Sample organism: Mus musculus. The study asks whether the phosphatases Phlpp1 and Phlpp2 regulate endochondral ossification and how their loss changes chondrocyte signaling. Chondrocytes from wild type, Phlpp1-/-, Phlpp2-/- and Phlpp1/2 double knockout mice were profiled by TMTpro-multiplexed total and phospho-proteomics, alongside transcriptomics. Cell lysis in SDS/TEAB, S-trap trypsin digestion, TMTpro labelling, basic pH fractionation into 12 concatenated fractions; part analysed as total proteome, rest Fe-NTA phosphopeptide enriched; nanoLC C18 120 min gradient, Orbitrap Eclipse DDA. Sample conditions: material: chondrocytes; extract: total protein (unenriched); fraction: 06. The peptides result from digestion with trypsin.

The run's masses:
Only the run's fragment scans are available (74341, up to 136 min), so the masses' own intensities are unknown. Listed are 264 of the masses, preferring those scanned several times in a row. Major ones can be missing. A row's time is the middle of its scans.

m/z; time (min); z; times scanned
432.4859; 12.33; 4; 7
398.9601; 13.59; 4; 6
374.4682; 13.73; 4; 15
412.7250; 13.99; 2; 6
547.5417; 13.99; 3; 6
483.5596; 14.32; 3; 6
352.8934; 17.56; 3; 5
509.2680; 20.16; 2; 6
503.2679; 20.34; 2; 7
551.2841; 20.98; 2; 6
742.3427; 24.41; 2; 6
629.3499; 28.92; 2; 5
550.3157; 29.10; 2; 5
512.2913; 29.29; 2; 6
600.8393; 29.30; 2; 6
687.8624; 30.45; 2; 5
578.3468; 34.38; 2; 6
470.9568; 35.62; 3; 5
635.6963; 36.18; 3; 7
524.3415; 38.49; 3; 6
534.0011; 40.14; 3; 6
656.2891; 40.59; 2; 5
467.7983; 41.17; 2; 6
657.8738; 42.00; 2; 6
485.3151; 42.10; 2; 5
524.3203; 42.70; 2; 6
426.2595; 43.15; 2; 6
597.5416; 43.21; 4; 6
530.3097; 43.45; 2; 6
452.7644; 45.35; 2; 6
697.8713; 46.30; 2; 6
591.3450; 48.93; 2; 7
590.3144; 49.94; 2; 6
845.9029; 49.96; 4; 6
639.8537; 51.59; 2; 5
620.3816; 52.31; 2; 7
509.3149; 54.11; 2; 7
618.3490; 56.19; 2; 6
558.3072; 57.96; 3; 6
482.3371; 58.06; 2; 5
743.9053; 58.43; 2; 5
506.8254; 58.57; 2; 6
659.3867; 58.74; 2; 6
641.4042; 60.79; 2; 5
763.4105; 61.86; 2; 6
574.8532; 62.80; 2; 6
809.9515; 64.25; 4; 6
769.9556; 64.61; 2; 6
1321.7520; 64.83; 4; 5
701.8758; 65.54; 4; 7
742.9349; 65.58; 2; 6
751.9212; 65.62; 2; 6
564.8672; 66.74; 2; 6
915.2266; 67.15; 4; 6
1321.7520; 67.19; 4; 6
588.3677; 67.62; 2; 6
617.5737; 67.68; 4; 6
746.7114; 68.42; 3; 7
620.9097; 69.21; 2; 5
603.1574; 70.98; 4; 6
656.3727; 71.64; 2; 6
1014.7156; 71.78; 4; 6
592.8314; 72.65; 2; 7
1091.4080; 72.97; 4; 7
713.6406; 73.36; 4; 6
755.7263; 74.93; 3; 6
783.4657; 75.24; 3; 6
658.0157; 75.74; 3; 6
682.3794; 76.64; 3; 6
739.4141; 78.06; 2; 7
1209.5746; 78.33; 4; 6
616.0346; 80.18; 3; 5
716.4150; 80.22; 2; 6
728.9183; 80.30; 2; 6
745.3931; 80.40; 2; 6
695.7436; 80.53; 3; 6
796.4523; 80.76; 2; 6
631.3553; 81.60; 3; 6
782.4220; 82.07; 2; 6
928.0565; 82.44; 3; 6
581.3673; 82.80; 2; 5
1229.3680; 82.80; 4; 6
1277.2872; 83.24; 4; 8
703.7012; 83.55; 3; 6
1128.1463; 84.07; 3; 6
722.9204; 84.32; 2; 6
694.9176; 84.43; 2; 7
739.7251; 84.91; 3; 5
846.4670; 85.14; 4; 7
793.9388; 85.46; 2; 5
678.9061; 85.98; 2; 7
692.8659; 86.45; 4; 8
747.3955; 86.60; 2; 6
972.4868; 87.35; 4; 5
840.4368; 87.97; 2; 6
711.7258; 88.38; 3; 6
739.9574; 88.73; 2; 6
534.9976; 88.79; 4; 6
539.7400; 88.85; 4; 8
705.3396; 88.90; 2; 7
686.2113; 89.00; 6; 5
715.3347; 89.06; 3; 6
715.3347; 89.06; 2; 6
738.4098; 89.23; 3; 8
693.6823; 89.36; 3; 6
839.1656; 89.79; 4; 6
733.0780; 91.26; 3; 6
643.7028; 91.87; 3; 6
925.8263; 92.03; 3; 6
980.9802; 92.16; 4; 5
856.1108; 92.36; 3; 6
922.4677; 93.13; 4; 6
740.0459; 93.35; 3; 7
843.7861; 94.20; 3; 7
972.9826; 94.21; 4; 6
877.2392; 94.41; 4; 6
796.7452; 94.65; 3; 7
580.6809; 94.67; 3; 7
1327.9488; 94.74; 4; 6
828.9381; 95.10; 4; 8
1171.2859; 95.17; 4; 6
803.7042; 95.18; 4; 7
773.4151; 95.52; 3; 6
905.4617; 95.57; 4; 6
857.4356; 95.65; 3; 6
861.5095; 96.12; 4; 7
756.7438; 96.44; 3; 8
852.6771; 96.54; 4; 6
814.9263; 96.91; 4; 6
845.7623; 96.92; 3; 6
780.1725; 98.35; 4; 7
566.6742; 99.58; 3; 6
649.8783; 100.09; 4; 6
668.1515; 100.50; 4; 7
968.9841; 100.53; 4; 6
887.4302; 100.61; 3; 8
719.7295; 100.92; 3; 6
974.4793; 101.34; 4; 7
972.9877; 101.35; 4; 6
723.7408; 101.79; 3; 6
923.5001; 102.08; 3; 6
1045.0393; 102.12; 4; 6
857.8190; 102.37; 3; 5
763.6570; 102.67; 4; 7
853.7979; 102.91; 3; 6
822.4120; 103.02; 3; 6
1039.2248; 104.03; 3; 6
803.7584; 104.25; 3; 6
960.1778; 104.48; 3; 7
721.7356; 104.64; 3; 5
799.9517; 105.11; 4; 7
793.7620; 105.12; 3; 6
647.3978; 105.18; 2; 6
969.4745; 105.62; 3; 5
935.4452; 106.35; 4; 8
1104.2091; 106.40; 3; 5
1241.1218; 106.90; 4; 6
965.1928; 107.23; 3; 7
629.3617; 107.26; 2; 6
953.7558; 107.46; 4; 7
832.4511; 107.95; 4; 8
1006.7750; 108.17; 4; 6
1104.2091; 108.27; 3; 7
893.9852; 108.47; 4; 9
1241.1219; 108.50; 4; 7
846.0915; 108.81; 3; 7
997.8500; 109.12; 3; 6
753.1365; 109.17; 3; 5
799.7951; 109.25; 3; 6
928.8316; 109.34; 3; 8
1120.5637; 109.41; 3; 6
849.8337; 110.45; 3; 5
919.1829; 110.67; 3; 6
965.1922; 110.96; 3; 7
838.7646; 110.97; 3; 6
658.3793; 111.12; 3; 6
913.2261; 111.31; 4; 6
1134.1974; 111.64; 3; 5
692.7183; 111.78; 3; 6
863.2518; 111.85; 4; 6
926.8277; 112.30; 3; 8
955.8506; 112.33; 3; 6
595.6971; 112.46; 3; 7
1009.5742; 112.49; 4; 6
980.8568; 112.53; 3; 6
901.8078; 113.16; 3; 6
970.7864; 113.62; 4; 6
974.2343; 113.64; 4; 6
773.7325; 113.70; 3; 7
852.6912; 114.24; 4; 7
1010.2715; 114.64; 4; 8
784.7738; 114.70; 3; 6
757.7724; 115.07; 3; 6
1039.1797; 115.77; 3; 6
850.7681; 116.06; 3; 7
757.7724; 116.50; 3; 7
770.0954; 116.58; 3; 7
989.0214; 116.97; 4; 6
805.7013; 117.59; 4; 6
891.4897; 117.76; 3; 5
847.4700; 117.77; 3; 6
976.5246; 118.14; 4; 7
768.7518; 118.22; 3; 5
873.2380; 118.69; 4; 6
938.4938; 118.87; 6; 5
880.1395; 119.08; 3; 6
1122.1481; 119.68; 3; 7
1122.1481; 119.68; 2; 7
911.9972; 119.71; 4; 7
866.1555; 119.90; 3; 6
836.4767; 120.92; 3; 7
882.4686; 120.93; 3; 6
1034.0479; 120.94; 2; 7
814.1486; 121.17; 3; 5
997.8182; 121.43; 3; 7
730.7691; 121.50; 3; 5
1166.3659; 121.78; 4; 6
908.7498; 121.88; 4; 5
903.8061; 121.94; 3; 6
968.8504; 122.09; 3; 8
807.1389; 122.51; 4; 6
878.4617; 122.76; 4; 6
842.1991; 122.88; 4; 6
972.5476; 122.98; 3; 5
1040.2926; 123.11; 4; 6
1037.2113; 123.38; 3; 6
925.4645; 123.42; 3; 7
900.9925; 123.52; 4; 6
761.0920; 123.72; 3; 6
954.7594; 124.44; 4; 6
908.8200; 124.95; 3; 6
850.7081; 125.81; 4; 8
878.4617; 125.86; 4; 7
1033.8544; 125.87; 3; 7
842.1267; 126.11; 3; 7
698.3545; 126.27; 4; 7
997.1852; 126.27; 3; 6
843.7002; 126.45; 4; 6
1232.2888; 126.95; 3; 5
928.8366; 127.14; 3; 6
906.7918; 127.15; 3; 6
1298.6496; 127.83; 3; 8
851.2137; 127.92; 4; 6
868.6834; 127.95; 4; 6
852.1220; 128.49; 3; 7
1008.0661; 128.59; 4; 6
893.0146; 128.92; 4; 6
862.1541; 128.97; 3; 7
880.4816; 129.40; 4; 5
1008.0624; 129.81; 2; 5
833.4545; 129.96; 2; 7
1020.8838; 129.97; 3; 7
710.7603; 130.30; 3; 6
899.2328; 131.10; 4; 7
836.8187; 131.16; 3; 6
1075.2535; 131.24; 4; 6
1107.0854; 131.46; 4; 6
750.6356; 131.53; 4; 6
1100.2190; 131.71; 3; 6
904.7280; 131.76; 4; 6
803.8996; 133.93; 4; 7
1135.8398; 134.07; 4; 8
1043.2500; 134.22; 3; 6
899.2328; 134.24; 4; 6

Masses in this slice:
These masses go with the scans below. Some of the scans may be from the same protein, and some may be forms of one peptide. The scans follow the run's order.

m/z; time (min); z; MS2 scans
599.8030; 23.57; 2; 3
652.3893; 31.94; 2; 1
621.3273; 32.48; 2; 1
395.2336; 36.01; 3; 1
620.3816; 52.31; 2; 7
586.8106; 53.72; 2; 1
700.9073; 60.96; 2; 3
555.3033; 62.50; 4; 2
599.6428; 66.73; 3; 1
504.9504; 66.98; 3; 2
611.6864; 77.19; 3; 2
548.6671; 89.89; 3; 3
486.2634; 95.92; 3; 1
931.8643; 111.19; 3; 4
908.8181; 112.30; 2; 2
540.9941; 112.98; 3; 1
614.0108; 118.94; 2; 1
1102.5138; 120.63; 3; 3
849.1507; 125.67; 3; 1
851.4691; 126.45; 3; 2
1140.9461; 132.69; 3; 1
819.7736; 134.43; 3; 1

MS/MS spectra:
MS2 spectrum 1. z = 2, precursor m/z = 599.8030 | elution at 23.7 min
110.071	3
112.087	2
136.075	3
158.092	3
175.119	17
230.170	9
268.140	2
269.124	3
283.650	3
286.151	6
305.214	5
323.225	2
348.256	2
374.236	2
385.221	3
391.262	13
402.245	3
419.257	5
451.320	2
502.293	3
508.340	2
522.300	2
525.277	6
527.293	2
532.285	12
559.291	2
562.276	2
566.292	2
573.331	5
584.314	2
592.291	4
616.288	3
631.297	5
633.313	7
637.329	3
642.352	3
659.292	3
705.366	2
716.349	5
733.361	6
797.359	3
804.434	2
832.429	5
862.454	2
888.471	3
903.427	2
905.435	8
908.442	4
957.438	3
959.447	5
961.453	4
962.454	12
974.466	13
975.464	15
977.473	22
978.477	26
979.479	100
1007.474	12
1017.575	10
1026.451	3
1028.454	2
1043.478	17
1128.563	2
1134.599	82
Assigned peaks:
175.12: y1 +R
402.25: y3 +VQ
562.28: y4 +C[+57.0215]
633.31: y5 +A
419.26: b1 +[+304.2071]-N
566.29: b2 +M[+15.9949]
637.33: b3 +A
797.36: b4 +C[+57.0215]
158.09: y1-NH3
286.15: y2-NH3
385.22: y3-NH3
616.29: y5-NH3
716.35: y6-CH4SO
502.29: b2-CH4SO
573.33: b3-CH4SO
733.36: b4-CH4SO
832.43: b5-CH4SO
391.26: a1
112.09: Imm-R-NH3
305.21: tag ion
Suggested sequence: [+304.2071]-NM[+15.9949]AC[+57.0215]VQR
ID confidence: almost certain, 99%
From: Transgelin-2 (Tagln2, Q9WVA4)

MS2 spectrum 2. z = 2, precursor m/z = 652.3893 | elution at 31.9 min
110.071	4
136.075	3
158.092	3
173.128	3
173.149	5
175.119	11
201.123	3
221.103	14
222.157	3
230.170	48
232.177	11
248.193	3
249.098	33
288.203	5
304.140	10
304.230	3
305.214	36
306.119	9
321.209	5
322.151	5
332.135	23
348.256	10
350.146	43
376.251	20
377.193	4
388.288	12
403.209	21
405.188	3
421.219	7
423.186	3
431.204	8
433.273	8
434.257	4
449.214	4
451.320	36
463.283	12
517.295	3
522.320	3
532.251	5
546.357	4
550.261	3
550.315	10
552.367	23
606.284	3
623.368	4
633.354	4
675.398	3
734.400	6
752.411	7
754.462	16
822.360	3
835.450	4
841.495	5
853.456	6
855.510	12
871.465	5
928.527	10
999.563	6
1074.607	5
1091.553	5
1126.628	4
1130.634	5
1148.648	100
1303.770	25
Assigned peaks:
451.32: y1 +K[+304.2071]
552.37: y2 +T
754.46: y4 +TT
841.50: y5 +S
928.53: y6 +S
376.25: b1 +[+304.2071]-A
463.28: b2 +S
550.32: b3 +S
752.41: b5 +TT
853.46: b6 +T
633.35: b4-H2O
734.40: b5-H2O
835.45: b6-H2O
348.26: a1
522.32: a3
1303.77: precursor
305.21: tag ion
Suggested sequence: [+304.2071]-ASSTTTK[+304.2071]
ID confidence: almost certain, 99%
From: U4/U6 small nuclear ribonucleoprotein Prp4 (Prpf4, Q9DAW6)

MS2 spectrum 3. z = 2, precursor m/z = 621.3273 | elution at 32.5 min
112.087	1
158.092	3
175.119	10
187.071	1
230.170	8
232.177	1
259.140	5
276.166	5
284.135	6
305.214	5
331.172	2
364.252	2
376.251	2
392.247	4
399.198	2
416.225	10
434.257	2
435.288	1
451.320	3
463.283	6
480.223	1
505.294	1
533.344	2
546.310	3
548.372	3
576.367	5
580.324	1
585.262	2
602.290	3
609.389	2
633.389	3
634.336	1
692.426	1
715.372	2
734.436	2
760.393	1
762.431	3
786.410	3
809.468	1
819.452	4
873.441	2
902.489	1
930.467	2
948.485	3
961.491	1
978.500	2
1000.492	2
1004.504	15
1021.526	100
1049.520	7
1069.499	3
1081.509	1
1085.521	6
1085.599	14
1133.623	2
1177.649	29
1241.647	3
Assigned peaks:
175.12: y1 +R
276.17: y2 +T
480.22: y4 +GM[+15.9949]
392.25: b1 +[+304.2071]-S
463.28: b2 +A
576.37: b3 +I
633.39: b4 +G
762.43: b5 +E
819.45: b6 +G
158.09: y1-NH3
259.14: y2-NH3
416.23: y4-CH4SO
602.29: y6-CH4SO
715.37: y7-CH4SO
786.41: y8-CH4SO
902.49: b7-CH4SO
948.49: b7-H2O
1049.52: b8-H2O
364.25: a1
435.29: a2
548.37: a3
734.44: a5
1241.65: precursor
112.09: Imm-R-NH3
305.21: tag ion
Suggested sequence: [+304.2071]-SAIGEGM[+15.9949]TR
ID confidence: almost certain, 99%
From: V-type proton ATPase subunit B, brain isoform (Atp6v1b2, P62814) (or a close relative)

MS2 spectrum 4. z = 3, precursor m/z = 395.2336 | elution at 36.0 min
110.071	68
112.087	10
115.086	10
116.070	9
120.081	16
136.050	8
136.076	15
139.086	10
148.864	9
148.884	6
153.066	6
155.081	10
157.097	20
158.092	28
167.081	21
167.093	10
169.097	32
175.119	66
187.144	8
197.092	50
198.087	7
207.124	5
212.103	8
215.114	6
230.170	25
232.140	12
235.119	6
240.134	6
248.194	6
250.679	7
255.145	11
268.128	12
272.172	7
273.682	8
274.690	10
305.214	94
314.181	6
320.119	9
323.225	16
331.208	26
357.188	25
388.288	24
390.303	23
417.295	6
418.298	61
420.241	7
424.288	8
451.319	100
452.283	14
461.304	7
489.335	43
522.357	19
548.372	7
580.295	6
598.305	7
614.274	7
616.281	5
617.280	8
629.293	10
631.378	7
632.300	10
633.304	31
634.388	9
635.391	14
Assigned peaks:
175.12: y1 +R
232.14: y2 +G
331.21: y3 +V
598.31: y6 +GGH[+15.9949]
418.30: b1 +[+304.2071]-L
489.34: b2 +A
158.09: y1-NH3
215.11: y2-NH3
314.18: y3-NH3
390.30: a1
212.10: int(PGG)
110.07: Imm-H
112.09: Imm-R-NH3
305.21: tag ion
Suggested sequence: [+304.2071]-LAPGGH[+15.9949]VGR
ID confidence: about even, 40%
Alternatives: [+304.2071]-LAP[+15.9949]GGHVGR, less likely, 30%
The doubt is over which residue is modified.
From: Large ribosomal subunit protein uL4 (Rpl4, Q9D8E6), if the peptide is right

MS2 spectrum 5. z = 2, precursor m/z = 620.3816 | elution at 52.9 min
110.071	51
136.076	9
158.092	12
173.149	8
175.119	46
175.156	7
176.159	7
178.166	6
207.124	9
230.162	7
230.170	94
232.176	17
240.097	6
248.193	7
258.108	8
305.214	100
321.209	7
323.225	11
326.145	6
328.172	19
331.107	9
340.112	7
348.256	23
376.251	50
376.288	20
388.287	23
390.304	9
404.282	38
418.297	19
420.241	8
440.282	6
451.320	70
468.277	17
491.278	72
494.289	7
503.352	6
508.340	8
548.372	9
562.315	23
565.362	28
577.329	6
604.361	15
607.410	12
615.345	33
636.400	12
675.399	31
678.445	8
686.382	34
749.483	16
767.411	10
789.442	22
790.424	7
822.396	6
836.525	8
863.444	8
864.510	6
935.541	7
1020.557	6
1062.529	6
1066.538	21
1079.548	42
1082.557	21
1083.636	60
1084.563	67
Assigned peaks:
451.32: y1 +K[+304.2071]
508.34: y2 +G
607.41: y3 +V
678.45: y4 +A
749.48: y5 +A
864.51: y6 +D
376.25: b1 +[+304.2071]-A
491.28: b2 +D
562.32: b3 +A
789.44: b6 +AVG
615.35: b4-H2O
348.26: a1
258.11: int(DAA)
305.21: tag ion
Suggested sequence: [+304.2071]-ADAAVGK[+304.2071]
ID confidence: highly likely, 85%
From: Chromatin accessibility complex protein 1 (Chrac1, Q9JKP8)

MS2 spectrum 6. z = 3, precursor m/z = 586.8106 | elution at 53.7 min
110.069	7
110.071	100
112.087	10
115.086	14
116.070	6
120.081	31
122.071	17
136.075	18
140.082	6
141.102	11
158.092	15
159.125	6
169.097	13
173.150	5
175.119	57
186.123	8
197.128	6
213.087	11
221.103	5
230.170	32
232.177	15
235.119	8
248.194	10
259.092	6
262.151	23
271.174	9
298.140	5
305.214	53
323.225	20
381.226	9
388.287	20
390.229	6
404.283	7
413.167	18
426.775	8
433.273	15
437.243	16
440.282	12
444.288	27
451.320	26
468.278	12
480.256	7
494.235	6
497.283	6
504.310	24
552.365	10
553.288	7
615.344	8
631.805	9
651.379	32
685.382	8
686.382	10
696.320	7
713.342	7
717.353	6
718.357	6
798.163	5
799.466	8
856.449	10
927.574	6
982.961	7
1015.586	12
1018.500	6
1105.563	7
Assigned peaks: none
Suggested sequence: no confident match

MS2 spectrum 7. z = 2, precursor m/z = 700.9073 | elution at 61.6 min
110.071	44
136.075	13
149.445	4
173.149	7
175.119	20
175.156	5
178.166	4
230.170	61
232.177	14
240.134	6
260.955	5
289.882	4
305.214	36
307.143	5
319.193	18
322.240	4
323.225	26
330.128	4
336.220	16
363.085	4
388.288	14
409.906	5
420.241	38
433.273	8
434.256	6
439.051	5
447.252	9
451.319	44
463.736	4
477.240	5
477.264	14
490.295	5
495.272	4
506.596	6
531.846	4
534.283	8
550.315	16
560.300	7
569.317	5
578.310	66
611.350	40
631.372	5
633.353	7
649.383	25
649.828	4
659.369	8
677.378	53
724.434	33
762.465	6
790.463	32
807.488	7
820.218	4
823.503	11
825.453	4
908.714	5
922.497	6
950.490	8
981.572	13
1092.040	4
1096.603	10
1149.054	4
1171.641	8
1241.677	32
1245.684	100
Assigned peaks:
451.32: y1 +K[+304.2071]
611.35: y2 +C[+57.0215]
724.43: y3 +L
823.50: y4 +V
981.57: y6 +GT
420.24: b1 +[+304.2071]-D
477.26: b2 +G
578.31: b3 +T
677.38: b4 +V
790.46: b5 +L
950.49: b6 +C[+57.0215]
560.30: b3-H2O
659.37: b4-H2O
550.32: a3
649.38: a4
762.47: a5
922.50: a6
305.21: tag ion
Suggested sequence: [+304.2071]-DGTVLC[+57.0215]K[+304.2071]
ID confidence: almost certain, 99%
From: Transgelin-2 (Tagln2, Q9WVA4) (or a close relative)

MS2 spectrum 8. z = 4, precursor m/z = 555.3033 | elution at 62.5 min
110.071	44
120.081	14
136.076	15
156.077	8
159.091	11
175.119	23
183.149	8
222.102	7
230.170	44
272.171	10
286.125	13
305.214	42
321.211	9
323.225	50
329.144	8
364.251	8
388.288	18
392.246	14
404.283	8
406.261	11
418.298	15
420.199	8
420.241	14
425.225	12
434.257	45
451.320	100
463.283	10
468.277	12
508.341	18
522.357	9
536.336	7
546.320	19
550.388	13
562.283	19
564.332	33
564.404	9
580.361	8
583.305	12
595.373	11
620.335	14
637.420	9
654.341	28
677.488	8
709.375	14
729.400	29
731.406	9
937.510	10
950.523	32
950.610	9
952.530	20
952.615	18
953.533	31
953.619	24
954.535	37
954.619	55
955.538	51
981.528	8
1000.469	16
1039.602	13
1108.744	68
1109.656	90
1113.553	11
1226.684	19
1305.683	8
Assigned peaks: none
Suggested sequence: no reliable match

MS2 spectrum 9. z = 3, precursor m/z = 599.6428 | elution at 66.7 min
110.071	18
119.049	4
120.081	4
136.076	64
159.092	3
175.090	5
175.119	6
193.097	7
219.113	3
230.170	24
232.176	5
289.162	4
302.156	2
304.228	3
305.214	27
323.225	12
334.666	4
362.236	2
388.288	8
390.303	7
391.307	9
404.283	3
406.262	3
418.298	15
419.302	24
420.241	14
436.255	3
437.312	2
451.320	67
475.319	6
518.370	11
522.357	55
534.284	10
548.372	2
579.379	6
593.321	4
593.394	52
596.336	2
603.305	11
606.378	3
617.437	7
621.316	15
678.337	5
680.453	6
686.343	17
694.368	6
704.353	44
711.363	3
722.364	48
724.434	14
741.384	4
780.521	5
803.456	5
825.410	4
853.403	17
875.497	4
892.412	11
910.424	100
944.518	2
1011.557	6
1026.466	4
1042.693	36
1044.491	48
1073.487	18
Assigned peaks:
451.32: y1 +K[+304.2071]
522.36: y2 +A
593.39: y3 +A
724.43: y4 +M
944.52: y6 +GY
420.24: b1 +[+304.2071]-D
534.28: b2 +N
621.32: b3 +S
722.36: b4 +T
853.40: b5 +M
910.42: b6 +G
1073.49: b7 +Y
603.31: b3-H2O
704.35: b4-H2O
892.41: b6-H2O
593.32: a3
694.37: a4
825.41: a5
136.08: Imm-Y
305.21: tag ion
Suggested sequence: [+304.2071]-DNSTMGYMAAK[+304.2071]
ID confidence: almost certain, 99%
From: Heat shock protein HSP 90-alpha (Hsp90aa1, P07901)

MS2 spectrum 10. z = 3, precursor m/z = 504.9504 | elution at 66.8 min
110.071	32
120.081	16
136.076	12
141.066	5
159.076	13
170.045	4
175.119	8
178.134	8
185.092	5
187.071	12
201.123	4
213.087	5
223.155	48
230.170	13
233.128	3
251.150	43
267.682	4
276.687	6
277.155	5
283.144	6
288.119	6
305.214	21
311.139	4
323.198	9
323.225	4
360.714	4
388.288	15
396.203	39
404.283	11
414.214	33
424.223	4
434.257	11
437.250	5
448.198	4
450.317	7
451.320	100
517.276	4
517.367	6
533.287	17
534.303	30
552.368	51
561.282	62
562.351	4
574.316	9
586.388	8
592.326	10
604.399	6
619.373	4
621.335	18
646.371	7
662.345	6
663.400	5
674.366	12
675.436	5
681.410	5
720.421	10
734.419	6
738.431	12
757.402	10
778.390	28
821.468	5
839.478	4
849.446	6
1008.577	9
Assigned peaks:
451.32: y1 +K[+304.2071]
552.37: y2 +T
276.69: y2++
681.41: y3 +E
738.43: y4 +G
839.48: y5 +T
251.15: b2 +HI
414.21: b3 +Y
561.28: b4 +F
674.37: b5 +I
267.68: y2-H2O++
663.40: y3-H2O
720.42: y4-H2O
360.71: y4-H2O++
821.47: y5-H2O
396.20: b3-H2O
757.40: b6-H2O
223.16: a2
533.29: a4
646.37: a5
141.07: int(TG-H2O)
159.08: int(TG)
187.07: int(GE)
277.16: int(IY)
283.14: int(YF-CO)
288.12: int(TGE)
311.14: int(YF)
424.22: int(IYF)
110.07: Imm-H
120.08: Imm-F
136.08: Imm-Y
305.21: tag ion
Suggested sequence: HIYFITGETK[+304.2071]
ID confidence: almost certain, 99%
From: Heat shock protein HSP 90-alpha (Hsp90aa1, P07901)

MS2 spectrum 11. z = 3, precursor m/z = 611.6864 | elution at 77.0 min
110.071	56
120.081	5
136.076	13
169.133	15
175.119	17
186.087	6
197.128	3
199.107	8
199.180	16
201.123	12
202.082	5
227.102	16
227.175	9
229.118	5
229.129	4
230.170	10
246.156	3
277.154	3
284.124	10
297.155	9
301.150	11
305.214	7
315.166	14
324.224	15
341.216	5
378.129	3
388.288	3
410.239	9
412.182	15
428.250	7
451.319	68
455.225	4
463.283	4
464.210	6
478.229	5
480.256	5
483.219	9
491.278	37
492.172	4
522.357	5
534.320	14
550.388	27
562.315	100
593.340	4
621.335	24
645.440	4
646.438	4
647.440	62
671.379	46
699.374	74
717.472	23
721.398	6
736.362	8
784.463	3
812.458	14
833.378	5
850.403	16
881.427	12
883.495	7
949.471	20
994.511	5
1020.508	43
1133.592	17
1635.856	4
Assigned peaks:
451.32: y1 +K[+304.2071]
550.39: y2 +V
647.44: y3 +P
324.22: y3++
227.18: b2 +LI
341.22: b3 +N
428.25: b4 +S
410.24: b4-H2O
199.18: a2
284.12: int(PEG)
297.16: int(QAP)
315.17: int(INS)
412.18: int(PEGQ)
478.23: int(NSLY)
483.22: int(PEGQA)
136.08: Imm-Y
305.21: tag ion
Suggested sequence: LINSLYPEGQAPVK[+304.2071]
ID confidence: more likely than not, 80%
From: Transgelin-2 (Tagln2, Q9WVA4), if the peptide is right

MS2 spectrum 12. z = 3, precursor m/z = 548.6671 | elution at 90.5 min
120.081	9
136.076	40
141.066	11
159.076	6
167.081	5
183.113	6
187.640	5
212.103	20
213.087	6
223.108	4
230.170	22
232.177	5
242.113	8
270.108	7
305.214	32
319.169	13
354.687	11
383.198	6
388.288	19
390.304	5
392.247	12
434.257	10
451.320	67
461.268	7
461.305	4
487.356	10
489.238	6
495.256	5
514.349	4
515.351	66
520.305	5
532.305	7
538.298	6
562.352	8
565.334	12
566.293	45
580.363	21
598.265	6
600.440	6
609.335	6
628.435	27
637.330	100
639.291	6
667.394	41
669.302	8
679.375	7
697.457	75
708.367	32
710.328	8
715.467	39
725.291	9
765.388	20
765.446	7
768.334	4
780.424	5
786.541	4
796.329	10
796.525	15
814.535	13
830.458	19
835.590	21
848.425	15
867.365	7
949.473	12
Assigned peaks:
451.32: y1 +K[+304.2071]
580.36: y2 +E
667.39: y3 +S
830.46: y4 +Y
515.35: b2 +[+304.2071]-PL
628.44: b3 +I
715.47: b4 +S
814.54: b5 +V
562.35: y2-H2O
697.46: b4-H2O
796.53: b5-H2O
487.36: a2
600.44: a3
786.54: a5
136.08: Imm-Y
305.21: tag ion
Suggested sequence: [+304.2071]-PLISVYSEK[+304.2071]
ID confidence: almost certain, 99%
From: Large ribosomal subunit protein uL4 (Rpl4, Q9D8E6)

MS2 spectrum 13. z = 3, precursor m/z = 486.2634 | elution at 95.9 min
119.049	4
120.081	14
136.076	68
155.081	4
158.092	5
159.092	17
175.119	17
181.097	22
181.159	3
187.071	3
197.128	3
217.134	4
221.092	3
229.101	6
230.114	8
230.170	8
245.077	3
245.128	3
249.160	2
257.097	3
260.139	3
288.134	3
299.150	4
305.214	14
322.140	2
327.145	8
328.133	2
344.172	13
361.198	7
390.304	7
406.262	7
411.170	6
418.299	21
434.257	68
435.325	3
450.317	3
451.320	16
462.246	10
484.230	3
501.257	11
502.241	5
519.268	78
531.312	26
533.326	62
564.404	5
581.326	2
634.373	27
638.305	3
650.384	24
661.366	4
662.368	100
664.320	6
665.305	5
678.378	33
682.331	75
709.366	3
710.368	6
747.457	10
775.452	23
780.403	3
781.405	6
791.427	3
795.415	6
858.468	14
Assigned peaks:
175.12: y1 +R
361.20: y2 +W
462.25: y3 +T
519.27: y4 +G
260.14: y4++
682.33: y5 +Y
795.42: y6 +L
418.30: b1 +[+304.2071]-L
533.33: b2 +D
662.37: b3 +E
775.45: b4 +L
158.09: y1-NH3
344.17: y2-NH3
501.26: y4-H2O
502.24: y4-NH3
664.32: y5-H2O
665.31: y5-NH3
390.30: a1
634.37: a3
747.46: a4
221.09: int(YG)
245.08: int(DE)
288.13: int(TW)
322.14: int(YGT)
136.08: Imm-Y
159.09: Imm-W
305.21: tag ion
Suggested sequence: [+304.2071]-LDELYGTWR
ID confidence: almost certain, 99%
From: Large ribosomal subunit protein uL4 (Rpl4, Q9D8E6)

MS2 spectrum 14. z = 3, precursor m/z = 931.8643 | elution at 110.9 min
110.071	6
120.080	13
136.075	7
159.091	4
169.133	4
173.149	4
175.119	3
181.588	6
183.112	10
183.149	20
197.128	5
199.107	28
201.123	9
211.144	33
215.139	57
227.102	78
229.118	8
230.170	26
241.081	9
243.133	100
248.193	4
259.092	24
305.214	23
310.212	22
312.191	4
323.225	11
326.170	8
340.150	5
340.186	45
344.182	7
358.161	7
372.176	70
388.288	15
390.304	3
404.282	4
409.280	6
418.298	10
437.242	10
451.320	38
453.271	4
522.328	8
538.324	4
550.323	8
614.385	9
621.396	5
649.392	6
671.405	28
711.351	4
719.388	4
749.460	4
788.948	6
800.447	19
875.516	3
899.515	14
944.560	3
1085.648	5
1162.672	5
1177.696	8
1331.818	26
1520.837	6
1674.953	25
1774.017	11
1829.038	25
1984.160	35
Assigned peaks:
451.32: y1 +K[+304.2071]
614.39: y2 +Y
671.41: y3 +G
800.45: y4 +E
899.52: y5 +V
1331.82: y6 +K[+304.2071]
1674.95: y9 +VED
1774.02: y10 +V
1984.16: y12 +PL
243.13: b2 +IE
372.18: b3 +E
215.14: a2
344.18: a3
169.13: int(VP-CO)
183.15: int(LP-CO)
197.13: int(VP)
199.11: int(PE-CO)
201.12: int(EV-CO)
211.14: int(LP)
227.10: int(PE)
229.12: int(EV)
241.08: int(EE-H2O)
259.09: int(EE)
310.21: int(PLV)
326.17: int(EVP)
340.15: int(EEV-H2O)
340.19: int(PEL)
358.16: int(EEV)
409.28: int(PLVV)
437.24: int(PELP)
453.27: int(ELPL)
538.32: int(PLVVE)
550.32: int(PELPL)
649.39: int(PELPLV)
136.08: Imm-Y
305.21: tag ion
Suggested sequence: IEEVPELPLVVEDK[+304.2071]VEGYK[+304.2071]
ID confidence: almost certain, 99%
From: Large ribosomal subunit protein uL4 (Rpl4, Q9D8E6)

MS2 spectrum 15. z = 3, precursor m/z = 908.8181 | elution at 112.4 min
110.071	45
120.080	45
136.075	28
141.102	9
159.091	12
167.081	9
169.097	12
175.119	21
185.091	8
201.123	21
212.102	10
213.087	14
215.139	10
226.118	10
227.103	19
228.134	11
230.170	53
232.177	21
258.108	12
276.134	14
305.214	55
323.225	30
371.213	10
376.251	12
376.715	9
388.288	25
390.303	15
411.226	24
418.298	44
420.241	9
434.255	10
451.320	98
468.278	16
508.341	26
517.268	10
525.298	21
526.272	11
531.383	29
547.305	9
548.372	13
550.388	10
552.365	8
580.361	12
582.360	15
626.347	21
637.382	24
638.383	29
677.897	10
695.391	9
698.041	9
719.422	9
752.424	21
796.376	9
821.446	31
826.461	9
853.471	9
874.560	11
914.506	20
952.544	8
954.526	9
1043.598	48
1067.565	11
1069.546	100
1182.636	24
Assigned peaks:
451.32: y1 +K[+304.2071]
508.34: y2 +G
637.38: y3 +E
952.54: y5 +LW[+15.9949]
1067.57: y6 +D
468.28: b1 +[+304.2071]-Y
525.30: b2 +G
638.38: b3 +I
752.42: b4 +N
853.47: b5 +T
954.53: b6 +T
1069.55: b7 +D
1182.64: b8 +I
821.45: y4-H2O
411.23: y4-H2O++
201.12: int(TV)
228.13: int(IN)
276.13: int(FQ)
120.08: Imm-F
136.08: Imm-Y
159.09: Imm-W
305.21: tag ion
Suggested sequence: [+304.2071]-YGINTTDIFQTVDLW[+15.9949]EGK[+304.2071]
ID confidence: more likely than not, 75%
From: Transgelin-2 (Tagln2, Q9WVA4), if the peptide is right

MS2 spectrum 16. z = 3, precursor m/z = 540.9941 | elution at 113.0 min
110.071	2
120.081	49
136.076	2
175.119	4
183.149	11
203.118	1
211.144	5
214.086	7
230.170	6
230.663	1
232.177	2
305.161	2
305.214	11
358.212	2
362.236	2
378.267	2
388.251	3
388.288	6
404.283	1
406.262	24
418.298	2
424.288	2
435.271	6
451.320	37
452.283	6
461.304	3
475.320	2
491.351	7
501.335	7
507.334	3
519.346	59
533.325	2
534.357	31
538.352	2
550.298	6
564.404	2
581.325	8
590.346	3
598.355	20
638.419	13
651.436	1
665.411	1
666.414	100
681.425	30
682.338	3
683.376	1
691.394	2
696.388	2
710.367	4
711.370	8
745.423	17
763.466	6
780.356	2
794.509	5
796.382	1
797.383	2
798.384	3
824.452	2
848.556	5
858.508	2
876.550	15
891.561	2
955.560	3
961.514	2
Assigned peaks:
451.32: y1 +K[+304.2071]
598.36: y2 +M[+15.9949]
745.42: y3 +F
858.51: y4 +L
955.56: y5 +P
406.26: b1 +[+304.2071]-T
519.35: b2 +I
666.41: b3 +F
763.47: b4 +P
876.55: b5 +L
534.36: y2-CH4SO
581.33: y2-NH3
681.43: y3-CH4SO
794.51: y4-CH4SO
891.56: y5-CH4SO
501.34: b2-H2O
378.27: a1
491.35: a2
638.42: a3
848.56: a5
183.15: int(PL-CO)
211.14: int(PL)
358.21: int(IFP)
120.08: Imm-F
305.21: tag ion
Suggested sequence: [+304.2071]-TIFPLFM[+15.9949]K[+304.2071]
ID confidence: almost certain, 99%
From: Beta-catenin-like protein 1 (Ctnnbl1, Q9CWL8)

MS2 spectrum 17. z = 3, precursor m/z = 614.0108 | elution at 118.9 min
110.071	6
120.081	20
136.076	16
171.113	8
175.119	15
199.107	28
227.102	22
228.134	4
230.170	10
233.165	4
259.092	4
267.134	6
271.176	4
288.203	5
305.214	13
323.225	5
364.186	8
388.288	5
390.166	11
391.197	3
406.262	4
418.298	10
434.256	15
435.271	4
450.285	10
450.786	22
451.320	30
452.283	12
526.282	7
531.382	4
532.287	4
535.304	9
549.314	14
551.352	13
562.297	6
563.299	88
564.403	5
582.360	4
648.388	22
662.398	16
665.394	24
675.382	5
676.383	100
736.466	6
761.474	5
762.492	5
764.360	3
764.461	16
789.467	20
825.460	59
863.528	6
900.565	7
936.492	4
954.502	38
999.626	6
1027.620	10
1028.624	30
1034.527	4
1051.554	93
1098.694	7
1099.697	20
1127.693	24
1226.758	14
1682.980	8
Assigned peaks:
175.12: y1 +R
288.20: y2 +I
435.27: y3 +F
549.31: y4 +N
662.40: y5 +L
825.46: y6 +Y
954.50: y7 +E
1051.55: y8 +P
526.28: y8++
434.26: b1 +[+304.2071]-E
563.30: b2 +E
676.38: b3 +L
789.47: b4 +I
271.18: y2-NH3
532.29: y4-NH3
936.49: y7-H2O
1034.53: y8-NH3
406.26: a1
535.30: a2
648.39: a3
761.47: a4
199.11: int(PE-CO)
227.10: int(PE)
228.13: int(LN)
390.17: int(PEY)
391.20: int(YLN)
764.36: int(PEYLNF)
120.08: Imm-F
136.08: Imm-Y
305.21: tag ion
Suggested sequence: [+304.2071]-EELIPEYLNFIR
ID confidence: almost certain, 99%
From: Heat shock protein HSP 90-alpha (Hsp90aa1, P07901)

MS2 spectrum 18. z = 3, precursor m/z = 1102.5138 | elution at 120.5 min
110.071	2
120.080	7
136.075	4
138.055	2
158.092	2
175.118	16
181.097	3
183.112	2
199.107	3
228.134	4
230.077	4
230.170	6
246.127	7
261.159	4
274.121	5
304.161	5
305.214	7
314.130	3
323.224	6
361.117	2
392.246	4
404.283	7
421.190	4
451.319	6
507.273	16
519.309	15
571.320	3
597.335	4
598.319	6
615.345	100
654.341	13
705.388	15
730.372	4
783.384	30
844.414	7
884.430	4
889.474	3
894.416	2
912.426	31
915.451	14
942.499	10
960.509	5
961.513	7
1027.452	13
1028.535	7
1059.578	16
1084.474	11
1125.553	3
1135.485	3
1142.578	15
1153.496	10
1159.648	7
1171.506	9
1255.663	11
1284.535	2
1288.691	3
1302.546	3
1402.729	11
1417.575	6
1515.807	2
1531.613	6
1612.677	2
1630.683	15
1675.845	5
Assigned peaks:
175.12: y1 +R
304.16: y2 +E
615.35: y5 +PTI
730.37: y6 +D
844.41: y7 +N
915.45: y8 +A
1028.54: y9 +L
1142.58: y10 +N
1255.66: y11 +L
1402.73: y12 +F
1515.81: y13 +L
1675.85: y14 +C[+57.0215]
392.25: b1 +[+304.2071]-S
507.27: b2 +D
654.34: b3 +F
783.38: b4 +E
912.43: b5 +E
1027.45: b6 +N[+0.9840]
1084.47: b7 +G
1171.51: b8 +S
1302.55: b9 +M
1417.58: b10 +D
1531.61: b11 +N
1630.68: b12 +V
158.09: y1-NH3
597.34: y5-H2O
598.32: y5-NH3
1125.55: y10-NH3
894.42: b5-H2O
1153.50: b8-H2O
1284.54: b9-H2O
1612.68: b12-H2O
884.43: a5
181.10: int(PT-H2O)
199.11: int(PT)
228.13: int(LN)
230.08: int(DN)
246.13: int(C[+57.0215]L-CO)
261.16: int(LF)
274.12: int(C[+57.0215]L)
361.12: int(MDN)
421.19: int(C[+57.0215]LF)
120.08: Imm-F
305.21: tag ion
Suggested sequence: [+304.2071]-SDFEEN[+0.9840]GSMDNVC[+57.0215]LFLNLANDPTIER
ID confidence: almost certain, 99%
From: V-type proton ATPase subunit B, brain isoform (Atp6v1b2, P62814)

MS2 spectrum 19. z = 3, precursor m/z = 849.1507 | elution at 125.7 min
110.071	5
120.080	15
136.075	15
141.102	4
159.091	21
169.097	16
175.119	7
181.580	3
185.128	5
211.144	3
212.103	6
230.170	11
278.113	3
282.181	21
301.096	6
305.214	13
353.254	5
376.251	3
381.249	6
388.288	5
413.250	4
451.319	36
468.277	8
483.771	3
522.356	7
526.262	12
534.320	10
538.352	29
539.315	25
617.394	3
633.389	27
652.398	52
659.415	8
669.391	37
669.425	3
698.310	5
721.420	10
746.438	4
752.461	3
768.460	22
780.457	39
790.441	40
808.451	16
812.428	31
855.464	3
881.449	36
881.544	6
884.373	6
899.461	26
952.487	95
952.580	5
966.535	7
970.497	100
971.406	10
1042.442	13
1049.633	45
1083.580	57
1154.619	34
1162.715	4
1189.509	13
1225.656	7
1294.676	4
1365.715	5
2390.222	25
Assigned peaks:
451.32: y1 +K[+304.2071]
538.35: y2 +S
669.39: y3 +M
768.46: y4 +V
881.54: y5 +L
952.58: y6 +A
1049.63: y7 +P
1162.72: y8 +L
468.28: b1 +[+304.2071]-Y
539.32: b2 +A
652.40: b3 +I
812.43: b4 +C[+57.0215]
899.46: b5 +S
970.50: b6 +A
1083.58: b7 +L
1154.62: b8 +A
1225.66: b9 +A
881.45: b5-H2O
952.49: b6-H2O
1294.68: b10-H2O
1365.72: b11-H2O
141.10: int(PA-CO)
169.10: int(PA)
185.13: int(AI)
211.14: int(LP)
282.18: int(ALP)
381.25: int(PALV)
136.08: Imm-Y
305.21: tag ion
Suggested sequence: [+304.2071]-YAIC[+57.0215]SALAASALPALVMSK[+304.2071]
ID confidence: almost certain, 99%
From: Large ribosomal subunit protein uL4 (Rpl4, Q9D8E6)

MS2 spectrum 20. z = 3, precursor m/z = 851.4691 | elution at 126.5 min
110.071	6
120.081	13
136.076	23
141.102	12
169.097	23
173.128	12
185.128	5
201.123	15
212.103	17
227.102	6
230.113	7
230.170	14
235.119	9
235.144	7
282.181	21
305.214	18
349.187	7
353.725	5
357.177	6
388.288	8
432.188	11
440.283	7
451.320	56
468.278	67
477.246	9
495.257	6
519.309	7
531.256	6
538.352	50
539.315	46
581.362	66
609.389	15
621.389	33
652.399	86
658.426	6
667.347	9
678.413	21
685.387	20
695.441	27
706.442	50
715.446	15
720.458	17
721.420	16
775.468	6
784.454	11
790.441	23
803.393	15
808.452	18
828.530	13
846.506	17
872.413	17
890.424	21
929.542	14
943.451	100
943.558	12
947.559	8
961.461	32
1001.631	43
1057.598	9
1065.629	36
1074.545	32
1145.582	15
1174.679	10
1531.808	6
Compared with scan 19, the neutral mass is about 6.96 Da heavier. Recurring here: that scan's b1, b2, b3, y1 and y2.
Assigned peaks:
451.32: y1 +K[+304.2071]
538.35: y2 +S
685.39: y3 +M[+15.9949]
784.45: y4 +V
1065.63: y7 +PAL
468.28: b1 +[+304.2071]-Y
539.32: b2 +A
652.40: b3 +I
803.39: b4 +C[+47.9847]
890.42: b5 +S
961.46: b6 +A
1074.55: b7 +L
1145.58: b8 +A
621.39: y3-CH4SO
720.46: y4-CH4SO
1001.63: y7-CH4SO
872.41: b5-H2O
943.45: b6-H2O
440.28: a1
141.10: int(PA-CO)
169.10: int(PA)
185.13: int(AI)
212.10: int(AAS-H2O)
230.11: int(AAS)
282.18: int(ALP)
136.08: Imm-Y
305.21: tag ion
Suggested sequence: [+304.2071]-YAIC[+47.9847]SALAASALPALVM[+15.9949]SK[+304.2071]
ID confidence: highly likely, 90%
From: Large ribosomal subunit protein uL4 (Rpl4, Q9D8E6)

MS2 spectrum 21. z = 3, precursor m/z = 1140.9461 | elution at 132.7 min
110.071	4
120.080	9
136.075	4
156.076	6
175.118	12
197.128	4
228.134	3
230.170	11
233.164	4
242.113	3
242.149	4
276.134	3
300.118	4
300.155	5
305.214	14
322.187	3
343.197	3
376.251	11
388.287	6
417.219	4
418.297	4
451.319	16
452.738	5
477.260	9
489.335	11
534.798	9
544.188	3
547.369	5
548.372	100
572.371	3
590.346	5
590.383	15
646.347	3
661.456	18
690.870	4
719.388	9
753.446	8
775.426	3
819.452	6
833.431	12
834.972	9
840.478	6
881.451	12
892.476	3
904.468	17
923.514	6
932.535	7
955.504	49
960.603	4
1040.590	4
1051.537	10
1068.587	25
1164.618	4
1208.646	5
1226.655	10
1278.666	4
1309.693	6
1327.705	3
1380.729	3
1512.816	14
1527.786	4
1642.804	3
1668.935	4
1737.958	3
Assigned peaks:
451.32: y1 +K[+304.2071]
548.37: y2 +P
661.46: y3 +L
960.60: y6 +ADI
376.25: b1 +[+304.2071]-A
489.34: b2 +L
590.38: b3 +T
753.45: b4 +Y
840.48: b5 +S
955.50: b6 +D
1068.59: b7 +L
1226.66: b9 +AS
1327.71: b10 +T
1527.79: b12 +AE
1642.80: b13 +D
572.37: b3-H2O
1208.65: b9-H2O
1309.69: b10-H2O
1380.73: b11-H2O
1040.59: a7
242.15: int(LQ)
276.13: int(QF)
300.16: int(DLA)
343.20: int(TLQ)
120.08: Imm-F
136.08: Imm-Y
305.21: tag ion
Suggested sequence: [+304.2071]-ALTYSDLASTAEDSETLQFLADILPK[+304.2071]
ID confidence: almost certain, 99%
From: Chromatin accessibility complex protein 1 (Chrac1, Q9JKP8)

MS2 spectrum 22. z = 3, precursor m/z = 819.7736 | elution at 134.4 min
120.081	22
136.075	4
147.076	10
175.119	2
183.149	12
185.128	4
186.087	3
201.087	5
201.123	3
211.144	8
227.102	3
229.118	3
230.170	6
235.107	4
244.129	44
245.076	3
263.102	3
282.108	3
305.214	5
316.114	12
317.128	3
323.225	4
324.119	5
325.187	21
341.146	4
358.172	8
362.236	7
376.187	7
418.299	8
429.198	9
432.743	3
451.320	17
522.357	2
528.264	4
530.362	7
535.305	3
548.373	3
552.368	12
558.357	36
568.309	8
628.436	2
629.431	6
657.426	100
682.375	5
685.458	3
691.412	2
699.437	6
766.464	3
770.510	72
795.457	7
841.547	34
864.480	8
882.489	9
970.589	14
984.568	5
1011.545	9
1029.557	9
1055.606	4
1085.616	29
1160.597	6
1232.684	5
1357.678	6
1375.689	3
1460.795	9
Assigned peaks:
147.08: y1 +Q
244.13: y2 +P
358.17: y3 +N
568.31: y5 +PI
362.24: b1 +[+304.2071]-G
558.36: b3 +PV
657.43: b4 +V
770.51: b5 +L
841.55: b6 +A
970.59: b7 +E
1085.62: b8 +D
1232.68: b9 +F
1460.80: b11 +LD
227.10: y2-NH3
341.15: y3-NH3
530.36: a3
629.43: a4
183.15: int(PI-CO)
185.13: int(LA)
186.09: int(GQ)
201.09: int(AE)
201.12: int(LD-CO)
211.14: int(PI)
229.12: int(LD)
235.11: int(DF-CO)
245.08: int(ED)
263.10: int(DF)
316.11: int(AED)
317.13: int(MGQ)
325.19: int(PIN)
376.19: int(DFL)
429.20: int(LAED)
120.08: Imm-F
305.21: tag ion
Suggested sequence: [+304.2071]-GPVVLAEDFLDIMGQPINPQ
ID confidence: almost certain, 99%
From: V-type proton ATPase subunit B, brain isoform (Atp6v1b2, P62814)

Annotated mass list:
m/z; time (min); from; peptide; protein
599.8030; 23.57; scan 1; [+304.2071]-NM[+15.9949]AC[+57.0215]VQR; Tagln2
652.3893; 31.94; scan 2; [+304.2071]-ASSTTTK[+304.2071]; Prpf4
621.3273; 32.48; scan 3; [+304.2071]-SAIGEGM[+15.9949]TR; Atp6v1b2 (or a close relative)
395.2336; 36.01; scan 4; [+304.2071]-LAPGGH[+15.9949]VGR (only a guess); Rpl4, if the peptide is right
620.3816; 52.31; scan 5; [+304.2071]-ADAAVGK[+304.2071]; Chrac1
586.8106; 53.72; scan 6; not assigned; -
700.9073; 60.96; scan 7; [+304.2071]-DGTVLC[+57.0215]K[+304.2071]; Tagln2 (or a close relative)
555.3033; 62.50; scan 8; not assigned; -
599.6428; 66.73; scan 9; [+304.2071]-DNSTMGYMAAK[+304.2071]; Hsp90aa1
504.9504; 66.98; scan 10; HIYFITGETK[+304.2071]; Hsp90aa1
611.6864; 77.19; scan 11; LINSLYPEGQAPVK[+304.2071] (uncertain); Tagln2, if the peptide is right
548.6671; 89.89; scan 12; [+304.2071]-PLISVYSEK[+304.2071]; Rpl4
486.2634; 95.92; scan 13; [+304.2071]-LDELYGTWR; Rpl4
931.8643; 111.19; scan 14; IEEVPELPLVVEDK[+304.2071]VEGYK[+304.2071]; Rpl4
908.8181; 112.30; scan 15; [+304.2071]-YGINTTDIFQTVDLW[+15.9949]EGK[+304.2071] (uncertain); Tagln2, if the peptide is right
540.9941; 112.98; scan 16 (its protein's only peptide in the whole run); [+304.2071]-TIFPLFM[+15.9949]K[+304.2071]; Ctnnbl1 (rests on one peptide)
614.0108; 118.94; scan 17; [+304.2071]-EELIPEYLNFIR; Hsp90aa1
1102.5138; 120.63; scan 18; [+304.2071]-SDFEEN[+0.9840]GSMDNVC[+57.0215]LFLNLANDPTIER; Atp6v1b2
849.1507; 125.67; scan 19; [+304.2071]-YAIC[+57.0215]SALAASALPALVMSK[+304.2071]; Rpl4
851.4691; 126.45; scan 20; [+304.2071]-YAIC[+47.9847]SALAASALPALVM[+15.9949]SK[+304.2071]; Rpl4
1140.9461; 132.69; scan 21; [+304.2071]-ALTYSDLASTAEDSETLQFLADILPK[+304.2071]; Chrac1
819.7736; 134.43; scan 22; [+304.2071]-GPVVLAEDFLDIMGQPINPQ; Atp6v1b2

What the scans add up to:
- Scans 1 and 7: 2 peptides of Transgelin-2 (Tagln2, Q9WVA4). These scans cover residues 58-64 and 121-127 of its 199 residues. 1 of the peptides could also come from a close relative. Scans 11 and 15 may belong here too.
- Scans 3, 18 and 22: 3 peptides of V-type proton ATPase subunit B, brain isoform (Atp6v1b2, P62814). These scans cover residues 142-161, 246-271 and 404-412 of its 511 residues. 1 of the peptides could also come from a close relative.
- Scans 5 and 21: 2 peptides of Chromatin accessibility complex protein 1 (Chrac1, Q9JKP8). These scans cover residues 2-8 and 71-96 of its 129 residues.
- Scans 9, 10 and 17: 3 peptides of Heat shock protein HSP 90-alpha (Hsp90aa1, P07901). These scans cover residues 376-387, 491-500 and 622-632 of its 733 residues.
- Scans 12, 13, 14, 19 and 20: 4 peptides of Large ribosomal subunit protein uL4 (Rpl4, Q9D8E6). These scans cover residues 6-14, 122-140, 144-162 and 260-268 of its 419 residues. Scan 4 may belong here too.